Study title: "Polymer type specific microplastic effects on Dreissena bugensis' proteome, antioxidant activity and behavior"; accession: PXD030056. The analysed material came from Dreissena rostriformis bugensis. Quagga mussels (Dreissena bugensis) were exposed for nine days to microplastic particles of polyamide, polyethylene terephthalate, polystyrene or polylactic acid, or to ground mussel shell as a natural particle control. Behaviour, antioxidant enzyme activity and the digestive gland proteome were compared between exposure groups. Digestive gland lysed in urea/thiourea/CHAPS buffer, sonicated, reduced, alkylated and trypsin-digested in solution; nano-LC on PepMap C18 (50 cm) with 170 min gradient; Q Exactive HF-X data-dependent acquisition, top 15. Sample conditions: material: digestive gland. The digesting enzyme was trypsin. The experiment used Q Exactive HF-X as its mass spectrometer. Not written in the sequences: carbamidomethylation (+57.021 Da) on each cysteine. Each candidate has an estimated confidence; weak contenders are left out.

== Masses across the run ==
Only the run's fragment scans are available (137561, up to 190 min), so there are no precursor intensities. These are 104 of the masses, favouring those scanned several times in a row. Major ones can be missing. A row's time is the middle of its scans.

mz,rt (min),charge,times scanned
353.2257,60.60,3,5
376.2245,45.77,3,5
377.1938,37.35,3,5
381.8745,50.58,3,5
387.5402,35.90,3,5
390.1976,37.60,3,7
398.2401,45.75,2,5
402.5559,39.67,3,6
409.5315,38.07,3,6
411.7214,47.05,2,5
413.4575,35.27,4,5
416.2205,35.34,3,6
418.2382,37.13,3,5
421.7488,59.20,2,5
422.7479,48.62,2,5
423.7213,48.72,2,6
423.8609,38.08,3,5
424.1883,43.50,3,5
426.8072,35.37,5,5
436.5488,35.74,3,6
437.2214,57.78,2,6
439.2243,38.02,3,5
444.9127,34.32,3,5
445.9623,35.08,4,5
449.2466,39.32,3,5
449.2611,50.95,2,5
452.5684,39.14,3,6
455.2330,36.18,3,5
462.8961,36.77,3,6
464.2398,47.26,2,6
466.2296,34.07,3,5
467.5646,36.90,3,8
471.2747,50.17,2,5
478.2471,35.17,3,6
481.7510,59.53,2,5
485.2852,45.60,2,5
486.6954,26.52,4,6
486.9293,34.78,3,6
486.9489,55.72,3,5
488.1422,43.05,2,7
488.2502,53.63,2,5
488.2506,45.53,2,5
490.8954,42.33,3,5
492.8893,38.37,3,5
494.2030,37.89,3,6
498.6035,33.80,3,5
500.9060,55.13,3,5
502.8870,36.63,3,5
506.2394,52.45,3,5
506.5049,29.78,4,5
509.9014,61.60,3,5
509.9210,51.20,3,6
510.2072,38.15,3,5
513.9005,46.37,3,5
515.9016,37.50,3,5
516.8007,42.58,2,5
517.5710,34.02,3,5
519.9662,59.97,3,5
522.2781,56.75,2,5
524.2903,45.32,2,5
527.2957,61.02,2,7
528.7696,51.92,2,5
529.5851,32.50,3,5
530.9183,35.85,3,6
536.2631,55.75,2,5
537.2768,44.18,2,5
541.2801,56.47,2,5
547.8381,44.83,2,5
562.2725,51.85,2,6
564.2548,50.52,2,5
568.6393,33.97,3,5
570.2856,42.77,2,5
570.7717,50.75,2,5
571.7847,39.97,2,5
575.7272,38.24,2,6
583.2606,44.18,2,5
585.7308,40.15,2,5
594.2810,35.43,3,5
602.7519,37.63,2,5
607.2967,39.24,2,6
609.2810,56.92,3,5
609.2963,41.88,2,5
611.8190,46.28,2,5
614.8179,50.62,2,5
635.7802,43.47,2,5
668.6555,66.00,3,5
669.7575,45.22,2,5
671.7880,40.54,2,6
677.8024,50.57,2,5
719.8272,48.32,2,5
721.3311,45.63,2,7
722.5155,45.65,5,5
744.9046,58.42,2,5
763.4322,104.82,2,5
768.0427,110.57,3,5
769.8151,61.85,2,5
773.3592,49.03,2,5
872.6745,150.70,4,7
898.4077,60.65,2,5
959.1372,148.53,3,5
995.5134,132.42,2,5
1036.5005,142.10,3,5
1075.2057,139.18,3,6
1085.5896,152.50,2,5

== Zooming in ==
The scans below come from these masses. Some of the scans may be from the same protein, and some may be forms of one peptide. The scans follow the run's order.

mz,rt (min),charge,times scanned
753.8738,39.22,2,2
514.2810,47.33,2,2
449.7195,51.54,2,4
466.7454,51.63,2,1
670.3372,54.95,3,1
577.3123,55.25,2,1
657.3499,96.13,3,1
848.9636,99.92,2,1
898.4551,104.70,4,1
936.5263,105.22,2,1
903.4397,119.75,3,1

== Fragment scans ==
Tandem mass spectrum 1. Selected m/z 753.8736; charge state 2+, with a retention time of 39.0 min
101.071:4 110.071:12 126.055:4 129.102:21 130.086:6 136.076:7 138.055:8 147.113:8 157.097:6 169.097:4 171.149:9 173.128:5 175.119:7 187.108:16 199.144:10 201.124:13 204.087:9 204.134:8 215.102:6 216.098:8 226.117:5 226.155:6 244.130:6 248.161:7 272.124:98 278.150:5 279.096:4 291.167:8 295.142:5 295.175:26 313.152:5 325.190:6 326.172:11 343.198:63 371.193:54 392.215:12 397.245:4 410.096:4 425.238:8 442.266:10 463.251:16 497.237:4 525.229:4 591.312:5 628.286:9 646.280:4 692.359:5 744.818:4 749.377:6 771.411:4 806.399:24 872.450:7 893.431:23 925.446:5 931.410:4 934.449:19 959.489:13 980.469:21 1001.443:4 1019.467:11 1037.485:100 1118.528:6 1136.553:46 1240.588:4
Fragment matches:
* 147.113 = y1
* 204.134 = y2
* 291.167 = y3
* 392.215 = y4
* 463.251 = y5
* 591.312 = y6
* 692.359 = y7
* 749.377 = y8
* 806.399 = y9
* 893.431 = y10
* 980.469 = y11
* 1037.485 = y12
* 1136.553 = y13
* 157.097 = b2
* 272.124 = b3
* 371.193 = b4
* 130.086 = y1-NH3
* 187.108 = y2-NH3
* 1019.467 = y12-H2O
* 129.102 = a2
* 244.130 = a3
* 343.198 = a4
* 171.149 = VV-CO internal
* 199.144 = VV internal
* 215.102 = DV internal
* 216.098 = GGT internal
* 101.071 = Q immonium
Ranking:
* VGDVVGSSGGTQATSGK [99%]
Protein: PFU domain-containing protein (DPMN_057134, A0A9D4HVR4, Dreissena polymorpha)

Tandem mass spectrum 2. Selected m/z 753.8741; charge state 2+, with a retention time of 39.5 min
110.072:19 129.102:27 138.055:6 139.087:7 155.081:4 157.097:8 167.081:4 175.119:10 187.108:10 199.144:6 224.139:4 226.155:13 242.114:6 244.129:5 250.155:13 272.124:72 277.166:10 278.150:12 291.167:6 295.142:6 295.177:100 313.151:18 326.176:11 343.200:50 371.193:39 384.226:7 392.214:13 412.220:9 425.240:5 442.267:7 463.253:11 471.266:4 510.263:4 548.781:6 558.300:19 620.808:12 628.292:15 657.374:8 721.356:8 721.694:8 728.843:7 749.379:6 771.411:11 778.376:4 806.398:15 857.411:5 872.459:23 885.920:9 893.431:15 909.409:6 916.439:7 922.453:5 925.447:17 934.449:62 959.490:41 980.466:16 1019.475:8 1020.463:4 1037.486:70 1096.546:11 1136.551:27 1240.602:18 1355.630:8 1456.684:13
The same precursor as scan 1 and at about the same time. The peaks in common include scan 1's y4, y5, y8, y9, y10, y11, y12 and y13.
Fragment matches:
* 291.167 = y3
* 392.214 = y4
* 463.253 = y5
* 749.379 = y8
* 806.398 = y9
* 893.431 = y10
* 980.466 = y11
* 1037.486 = y12
* 1136.551 = y13
* 157.097 = b2
* 272.124 = b3
* 371.193 = b4
* 916.439 = b11
* 187.108 = y2-NH3
* 1019.475 = y12-H2O
* 1020.463 = y12-NH3
* 139.087 = b2-H2O
* 129.102 = a2
* 244.129 = a3
* 343.200 = a4
Ranking:
* VGDVVGSSGGTQATSGK [99%]
Protein: PFU domain-containing protein (DPMN_057134, A0A9D4HVR4, Dreissena polymorpha)

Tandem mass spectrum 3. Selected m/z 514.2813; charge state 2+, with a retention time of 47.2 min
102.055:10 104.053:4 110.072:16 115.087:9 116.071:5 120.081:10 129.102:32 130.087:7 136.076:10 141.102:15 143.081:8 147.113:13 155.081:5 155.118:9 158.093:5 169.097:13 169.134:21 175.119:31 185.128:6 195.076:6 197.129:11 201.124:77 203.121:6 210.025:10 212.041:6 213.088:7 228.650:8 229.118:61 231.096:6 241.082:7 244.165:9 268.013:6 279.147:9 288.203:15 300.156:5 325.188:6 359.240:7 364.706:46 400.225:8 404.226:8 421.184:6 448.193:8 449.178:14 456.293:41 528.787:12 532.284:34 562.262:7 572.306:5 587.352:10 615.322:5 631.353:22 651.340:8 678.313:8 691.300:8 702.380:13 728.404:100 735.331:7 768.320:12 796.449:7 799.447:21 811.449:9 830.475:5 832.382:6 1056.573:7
Fragment matches:
* 175.119 = y1
* 404.226 = y3
* 532.284 = y4
* 631.353 = y5
* 728.404 = y6
* 364.706 = y6++
* 799.447 = y7
* 400.225 = y7++
* 229.118 = b2
* 300.156 = b3
* 158.093 = y1-NH3
* 201.124 = a2
* 141.102 = AP-CO internal
* 169.097 = AP internal
* 169.134 = PV-CO internal
* 185.128 = LA internal
* 197.129 = PV internal
* 325.188 = PVQ internal
Ranking:
* DLAPVQQTR [99%]
Protein: Uncharacterized protein (DPMN_036581, A0A9D4RNZ0, Dreissena polymorpha)

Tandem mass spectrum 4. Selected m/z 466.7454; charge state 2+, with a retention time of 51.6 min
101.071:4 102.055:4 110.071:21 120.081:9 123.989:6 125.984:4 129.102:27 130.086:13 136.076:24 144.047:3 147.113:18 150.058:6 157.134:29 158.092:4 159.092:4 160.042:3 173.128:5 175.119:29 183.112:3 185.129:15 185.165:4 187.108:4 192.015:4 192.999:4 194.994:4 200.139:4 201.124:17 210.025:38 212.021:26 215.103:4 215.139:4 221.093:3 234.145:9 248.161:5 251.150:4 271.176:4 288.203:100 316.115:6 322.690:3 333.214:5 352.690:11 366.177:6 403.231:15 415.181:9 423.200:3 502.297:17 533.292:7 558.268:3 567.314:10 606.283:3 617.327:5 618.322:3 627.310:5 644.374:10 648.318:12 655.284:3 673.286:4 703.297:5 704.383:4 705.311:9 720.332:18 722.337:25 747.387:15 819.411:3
Fragment matches:
* 147.113 = y1
* 567.314 = y5
* 352.690 = y6++
* 366.177 = b3
* 423.200 = b4
* 129.102 = y1-H2O
* 130.086 = y1-NH3
* 655.284 = b6-H2O
* 201.124 = a2
* 110.071 = H immonium
* 136.076 = Y immonium
Ranking:
* DLHGYSLK [85%]
Protein: Uncharacterized protein (DPMN_036581, A0A9D4RNZ0, Dreissena polymorpha)

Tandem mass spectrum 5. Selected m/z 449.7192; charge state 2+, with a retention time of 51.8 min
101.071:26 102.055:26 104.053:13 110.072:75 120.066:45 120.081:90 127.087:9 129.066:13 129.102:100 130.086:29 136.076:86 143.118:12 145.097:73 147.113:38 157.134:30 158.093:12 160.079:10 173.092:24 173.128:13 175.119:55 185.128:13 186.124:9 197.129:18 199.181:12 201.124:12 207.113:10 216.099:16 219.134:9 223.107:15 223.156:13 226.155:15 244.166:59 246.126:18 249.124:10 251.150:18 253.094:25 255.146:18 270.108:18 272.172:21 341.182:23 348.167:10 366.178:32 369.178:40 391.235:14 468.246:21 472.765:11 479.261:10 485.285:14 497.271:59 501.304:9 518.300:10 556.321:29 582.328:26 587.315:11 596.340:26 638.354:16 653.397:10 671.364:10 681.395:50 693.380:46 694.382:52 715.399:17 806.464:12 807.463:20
Fragment matches:
* 147.113 = y1
* 244.166 = y2
* 391.235 = y3
* 216.099 = b2
* 129.102 = y1-H2O
* 130.086 = y1-NH3
* 226.155 = y2-H2O
* 102.055 = E immonium
* 120.081 = F immonium
* 136.076 = Y immonium
Ranking:
* TNEYFPK [90%]
Protein: PFU domain-containing protein (DPMN_057134, A0A9D4HVR4, Dreissena polymorpha)

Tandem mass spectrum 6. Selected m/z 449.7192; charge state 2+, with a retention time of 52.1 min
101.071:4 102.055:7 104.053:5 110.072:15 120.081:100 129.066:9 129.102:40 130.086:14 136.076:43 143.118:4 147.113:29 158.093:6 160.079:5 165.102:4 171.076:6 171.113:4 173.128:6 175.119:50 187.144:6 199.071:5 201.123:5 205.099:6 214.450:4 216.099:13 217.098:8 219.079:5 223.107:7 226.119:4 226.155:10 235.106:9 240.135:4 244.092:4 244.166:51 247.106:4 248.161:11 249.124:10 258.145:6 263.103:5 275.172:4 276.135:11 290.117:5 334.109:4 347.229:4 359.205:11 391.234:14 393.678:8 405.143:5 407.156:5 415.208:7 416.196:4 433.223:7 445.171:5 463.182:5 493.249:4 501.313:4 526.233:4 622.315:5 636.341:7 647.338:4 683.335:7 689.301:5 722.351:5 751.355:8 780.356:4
Same precursor as scan 5 and at about the same time. Shared peaks include that scan's b2, y1, y2 and y3.
Fragment matches:
* 147.113 = y1
* 244.166 = y2
* 391.234 = y3
* 683.335 = y5
* 216.099 = b2
* 129.102 = y1-H2O
* 130.086 = y1-NH3
* 226.155 = y2-H2O
* 780.356 = y6-NH3
* 199.071 = b2-NH3
* 244.092 = NE internal
* 407.156 = NEY internal
* 102.055 = E immonium
* 120.081 = F immonium
* 136.076 = Y immonium
Ranking:
* TNEYFPK [85%]
Protein: PFU domain-containing protein (DPMN_057134, A0A9D4HVR4, Dreissena polymorpha)

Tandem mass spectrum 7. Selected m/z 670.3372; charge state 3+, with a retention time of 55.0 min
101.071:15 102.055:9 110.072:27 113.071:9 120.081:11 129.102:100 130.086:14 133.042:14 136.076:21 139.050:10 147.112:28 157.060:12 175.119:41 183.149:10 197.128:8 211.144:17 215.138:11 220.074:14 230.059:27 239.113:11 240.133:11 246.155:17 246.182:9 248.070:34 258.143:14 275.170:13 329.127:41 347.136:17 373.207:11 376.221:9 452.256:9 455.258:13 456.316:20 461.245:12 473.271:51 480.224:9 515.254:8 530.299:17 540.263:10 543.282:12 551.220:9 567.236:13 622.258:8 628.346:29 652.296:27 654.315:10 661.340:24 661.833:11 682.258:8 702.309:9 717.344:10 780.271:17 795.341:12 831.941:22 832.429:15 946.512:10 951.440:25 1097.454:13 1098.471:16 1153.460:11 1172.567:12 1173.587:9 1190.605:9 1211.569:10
Fragment matches:
* 147.112 = y1
* 275.170 = y2
* 376.221 = y3
* 473.271 = y4
* 946.512 = y9
* 661.340 = y12++
* 831.941 = y15++
* 248.070 = b2
* 347.136 = b3
* 129.102 = y1-H2O
* 130.086 = y1-NH3
* 258.143 = y2-NH3
* 455.258 = y4-H2O
* 230.059 = b2-H2O
* 329.127 = b3-H2O
* 133.042 = a1
* 220.074 = a2
* 717.344 = PLMTHH internal
* 101.071 = Q immonium
* 110.072 = H immonium
Ranking:
* CSVPLMTHHSVSTVPTQK [90%]
Protein: Amidohydrolase-related domain-containing protein (DPMN_076053, A0A9D3YMY3, Dreissena polymorpha)

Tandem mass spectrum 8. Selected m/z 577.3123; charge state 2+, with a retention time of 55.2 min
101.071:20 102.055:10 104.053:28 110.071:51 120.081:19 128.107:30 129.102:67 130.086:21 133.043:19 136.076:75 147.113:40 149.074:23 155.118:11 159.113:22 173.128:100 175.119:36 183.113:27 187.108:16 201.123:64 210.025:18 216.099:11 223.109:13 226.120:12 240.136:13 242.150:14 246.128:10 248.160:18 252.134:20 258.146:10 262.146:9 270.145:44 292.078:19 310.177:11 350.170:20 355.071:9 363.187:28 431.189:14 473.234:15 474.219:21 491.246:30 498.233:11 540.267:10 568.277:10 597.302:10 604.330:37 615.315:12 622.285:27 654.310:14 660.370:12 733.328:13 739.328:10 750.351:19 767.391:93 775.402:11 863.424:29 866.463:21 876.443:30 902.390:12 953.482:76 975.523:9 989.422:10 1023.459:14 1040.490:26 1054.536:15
Fragment matches:
* 147.113 = y1
* 363.187 = y3
* 491.246 = y4
* 604.330 = y5
* 767.391 = y6
* 866.463 = y7
* 1054.536 = y9
* 201.123 = b2
* 129.102 = y1-H2O
* 130.086 = y1-NH3
* 473.234 = y4-H2O
* 474.219 = y4-NH3
* 183.113 = b2-H2O
* 270.145 = b3-H2O
* 173.128 = a2
* 159.113 = SV-CO internal
* 187.108 = SV internal
* 242.150 = IQ internal
* 350.170 = SVY internal
* 101.071 = Q immonium
* 136.076 = Y immonium
Ranking:
* VTSVYIQTDK [90%]
Protein: a variant or close relative of Uncharacterized protein (DPMN_036581, A0A9D4RNZ0, Dreissena polymorpha)
Likely co-fragmented peptide: LSGELNTEYK [z=2] - b3 258.146, y2 310.177, y4 540.267, y5 654.310, y9 1040.490

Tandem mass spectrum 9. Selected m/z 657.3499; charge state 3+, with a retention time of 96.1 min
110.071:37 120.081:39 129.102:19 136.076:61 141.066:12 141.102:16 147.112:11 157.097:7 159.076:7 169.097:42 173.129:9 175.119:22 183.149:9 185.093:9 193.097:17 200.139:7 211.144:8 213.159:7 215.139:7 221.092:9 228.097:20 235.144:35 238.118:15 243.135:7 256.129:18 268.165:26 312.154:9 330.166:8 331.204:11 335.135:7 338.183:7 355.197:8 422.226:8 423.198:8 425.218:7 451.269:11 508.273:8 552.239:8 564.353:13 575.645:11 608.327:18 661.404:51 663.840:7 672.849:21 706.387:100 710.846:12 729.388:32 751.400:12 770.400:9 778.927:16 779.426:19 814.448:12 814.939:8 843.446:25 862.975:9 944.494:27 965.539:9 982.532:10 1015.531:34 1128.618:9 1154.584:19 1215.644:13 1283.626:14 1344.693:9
Fragment matches:
* 175.119 = y1
* 425.218 = y3
* 706.387 = y6
* 843.446 = y7
* 422.226 = y7++
* 944.494 = y8
* 1015.531 = y9
* 508.273 = y9++
* 1128.618 = y10
* 1215.644 = y11
* 608.327 = y11++
* 1344.693 = y12
* 672.849 = y12++
* 729.388 = y13++
* 778.927 = y14++
* 814.448 = y15++
* 862.975 = y16++
* 575.645 = y16+++
* 159.076 = b2
* 663.840 = y12-H2O++
* 141.066 = b2-H2O
* 228.097 = b3-H2O
* 141.102 = PA-CO internal
* 157.097 = SP-CO internal
* 169.097 = PA internal
* 185.093 = SP internal
* 213.159 = VL internal
* 215.139 = LE-CO internal
* 238.118 = SPA-H2O internal
* 243.135 = LE internal
* 256.129 = SPA internal
* 268.165 = PAV internal
* 312.154 = LES-H2O internal
* 330.166 = LES internal
* 355.197 = SPAV internal
* 110.071 = H immonium
* 136.076 = Y immonium
* 779.426 = y14++ isotope
Ranking:
* GTSPAVLESIATHPAIYSR [99%]
Protein: Myosin tail domain-containing protein (DPMN_036161, A0A9D4RLP8, Dreissena polymorpha)

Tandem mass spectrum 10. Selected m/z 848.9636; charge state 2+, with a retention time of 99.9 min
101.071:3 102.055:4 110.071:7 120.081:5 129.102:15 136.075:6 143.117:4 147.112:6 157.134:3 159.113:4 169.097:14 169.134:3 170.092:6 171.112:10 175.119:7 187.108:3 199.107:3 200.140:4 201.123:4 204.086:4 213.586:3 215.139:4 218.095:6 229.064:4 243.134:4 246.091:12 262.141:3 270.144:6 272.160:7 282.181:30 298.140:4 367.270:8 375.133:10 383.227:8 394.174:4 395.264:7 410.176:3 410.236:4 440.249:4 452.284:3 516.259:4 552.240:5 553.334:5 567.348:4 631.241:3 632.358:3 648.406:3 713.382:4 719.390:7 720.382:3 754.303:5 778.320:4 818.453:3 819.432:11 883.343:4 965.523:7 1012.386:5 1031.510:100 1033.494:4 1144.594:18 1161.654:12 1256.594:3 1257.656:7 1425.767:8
Fragment matches:
* 175.119 = y1
* 819.432 = y8
* 1031.510 = y10
* 516.259 = y10++
* 1144.594 = y11
* 1425.767 = y14
* 713.382 = y14++
* 171.112 = b2
* 272.160 = b3
* 440.249 = b5
* 553.334 = b6
* 648.406 = b7-H2O
* 143.117 = a2
* 270.144 = TPA internal
* 282.181 = PAL internal
* 383.227 = TPAL internal
* 395.264 = PALI internal
Ranking:
* AVTPALIPDNSVISGSR [90%]
Protein: PFU domain-containing protein (DPMN_057134, A0A9D4HVR4, Dreissena polymorpha)

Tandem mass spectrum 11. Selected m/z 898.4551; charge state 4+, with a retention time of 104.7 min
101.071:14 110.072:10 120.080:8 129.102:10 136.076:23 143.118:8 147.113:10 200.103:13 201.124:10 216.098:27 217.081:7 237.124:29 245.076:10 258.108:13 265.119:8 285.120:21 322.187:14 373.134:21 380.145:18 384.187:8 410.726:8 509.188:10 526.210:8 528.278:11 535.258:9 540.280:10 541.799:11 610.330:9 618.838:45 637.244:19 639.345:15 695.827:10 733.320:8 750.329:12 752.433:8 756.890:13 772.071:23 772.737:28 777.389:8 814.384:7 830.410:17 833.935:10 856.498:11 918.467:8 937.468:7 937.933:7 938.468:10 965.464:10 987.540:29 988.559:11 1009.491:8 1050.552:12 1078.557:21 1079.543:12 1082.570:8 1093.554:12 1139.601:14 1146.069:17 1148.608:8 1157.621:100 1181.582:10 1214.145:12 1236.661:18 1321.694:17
Fragment matches:
* 147.113 = y1
* 856.498 = y8
* 541.799 = y10++
* 1139.601 = y11
* 1236.661 = y12
* 618.838 = y12++
* 987.540 = y18++
* 1157.621 = y21++
* 772.071 = y21+++
* 1214.145 = y22++
* 1321.694 = y24++
* 265.119 = b2
* 380.145 = b3
* 509.188 = b4
* 637.244 = b5
* 750.329 = b6
* 129.102 = y1-H2O
* 610.330 = y12-NH3++
* 1148.608 = y21-H2O++
* 237.124 = a2
* 200.103 = AQ internal
* 216.098 = QS internal
* 217.081 = DE-CO internal
* 245.076 = DE internal
* 258.108 = EQ internal
* 373.134 = DEQ internal
* 101.071 = Q immonium
* 136.076 = Y immonium
Ranking:
* TYDEQIAQSQIPQDIRPEELPGPEALTRPGNK [90%]
Protein: PFU domain-containing protein (DPMN_057134, A0A9D4HVR4, Dreissena polymorpha)

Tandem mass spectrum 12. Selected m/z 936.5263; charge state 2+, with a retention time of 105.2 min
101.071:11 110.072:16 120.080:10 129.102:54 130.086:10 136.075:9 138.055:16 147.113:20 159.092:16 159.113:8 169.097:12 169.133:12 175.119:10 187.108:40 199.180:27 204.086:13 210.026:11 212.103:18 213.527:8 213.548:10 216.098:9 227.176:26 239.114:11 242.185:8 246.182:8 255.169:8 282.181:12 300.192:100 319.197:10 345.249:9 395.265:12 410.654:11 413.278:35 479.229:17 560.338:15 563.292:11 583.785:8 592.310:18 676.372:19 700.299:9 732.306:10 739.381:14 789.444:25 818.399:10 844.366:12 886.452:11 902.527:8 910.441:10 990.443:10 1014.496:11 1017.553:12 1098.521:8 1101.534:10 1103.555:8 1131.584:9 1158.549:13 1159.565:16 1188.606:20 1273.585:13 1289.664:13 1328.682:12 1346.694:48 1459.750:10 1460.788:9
Fragment matches:
* 560.338 = y5
* 789.444 = y7
* 902.527 = y8
* 1017.553 = y9
* 1131.584 = y10
* 1188.606 = y11
* 1289.664 = y12
* 1346.694 = y13
* 1459.750 = y14
* 187.108 = b2
* 300.192 = b3
* 413.278 = b4
* 1328.682 = y13-H2O
* 169.097 = b2-H2O
* 282.181 = b3-H2O
* 395.265 = b4-H2O
* 159.113 = a2
* 216.098 = GTG internal
* 101.071 = Q immonium
Ranking:
* SVLLLGTGNDITQSKVVQ [99%]
Protein: Uncharacterized protein (DPMN_036581, A0A9D4RNZ0, Dreissena polymorpha)

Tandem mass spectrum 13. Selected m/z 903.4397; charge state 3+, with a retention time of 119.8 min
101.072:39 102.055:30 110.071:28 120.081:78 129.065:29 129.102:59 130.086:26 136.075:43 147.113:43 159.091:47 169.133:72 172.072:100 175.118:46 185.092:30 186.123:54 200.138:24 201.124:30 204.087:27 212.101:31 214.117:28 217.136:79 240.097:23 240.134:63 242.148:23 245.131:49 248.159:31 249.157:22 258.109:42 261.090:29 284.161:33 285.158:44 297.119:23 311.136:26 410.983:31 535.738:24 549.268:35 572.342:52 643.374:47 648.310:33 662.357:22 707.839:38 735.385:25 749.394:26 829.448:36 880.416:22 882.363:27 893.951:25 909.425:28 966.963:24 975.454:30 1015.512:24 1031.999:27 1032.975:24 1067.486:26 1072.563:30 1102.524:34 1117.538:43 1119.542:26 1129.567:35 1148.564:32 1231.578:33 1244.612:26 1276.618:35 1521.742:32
Fragment matches: no assignments
Ranking: unidentified

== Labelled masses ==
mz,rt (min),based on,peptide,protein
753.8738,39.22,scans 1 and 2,VGDVVGSSGGTQATSGK,PFU domain-containing protein (A0A9D4HVR4)
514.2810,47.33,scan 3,DLAPVQQTR,Uncharacterized protein (A0A9D4RNZ0)
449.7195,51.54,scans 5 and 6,TNEYFPK,PFU domain-containing protein (A0A9D4HVR4)
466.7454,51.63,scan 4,DLHGYSLK,Uncharacterized protein (A0A9D4RNZ0)
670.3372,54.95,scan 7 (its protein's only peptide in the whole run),CSVPLMTHHSVSTVPTQK,Amidohydrolase-related domain-containing protein (A0A9D3YMY3) (rests on one peptide)
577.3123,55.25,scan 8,VTSVYIQTDK,a variant or close relative of Uncharacterized protein (A0A9D4RNZ0)
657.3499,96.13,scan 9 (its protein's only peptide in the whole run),GTSPAVLESIATHPAIYSR,Myosin tail domain-containing protein (A0A9D4RLP8) (rests on one peptide)
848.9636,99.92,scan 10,AVTPALIPDNSVISGSR,PFU domain-containing protein (A0A9D4HVR4)
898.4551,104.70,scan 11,TYDEQIAQSQIPQDIRPEELPGPEALTRPGNK,PFU domain-containing protein (A0A9D4HVR4)
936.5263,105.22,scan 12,SVLLLGTGNDITQSKVVQ,Uncharacterized protein (A0A9D4RNZ0)
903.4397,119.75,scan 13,not assigned,-

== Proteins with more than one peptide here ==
- Scans 1, 2, 5, 6, 10 and 11: 4 peptides of PFU domain-containing protein (DPMN_057134, A0A9D4HVR4, Dreissena polymorpha). These scans cover residues 20-36, 309-340, 369-385 and 554-560 of its 575 residues.
- Scans 3, 4, 8 and 12: 4 peptides of Uncharacterized protein (DPMN_036581, A0A9D4RNZ0, Dreissena polymorpha) or of its close relatives.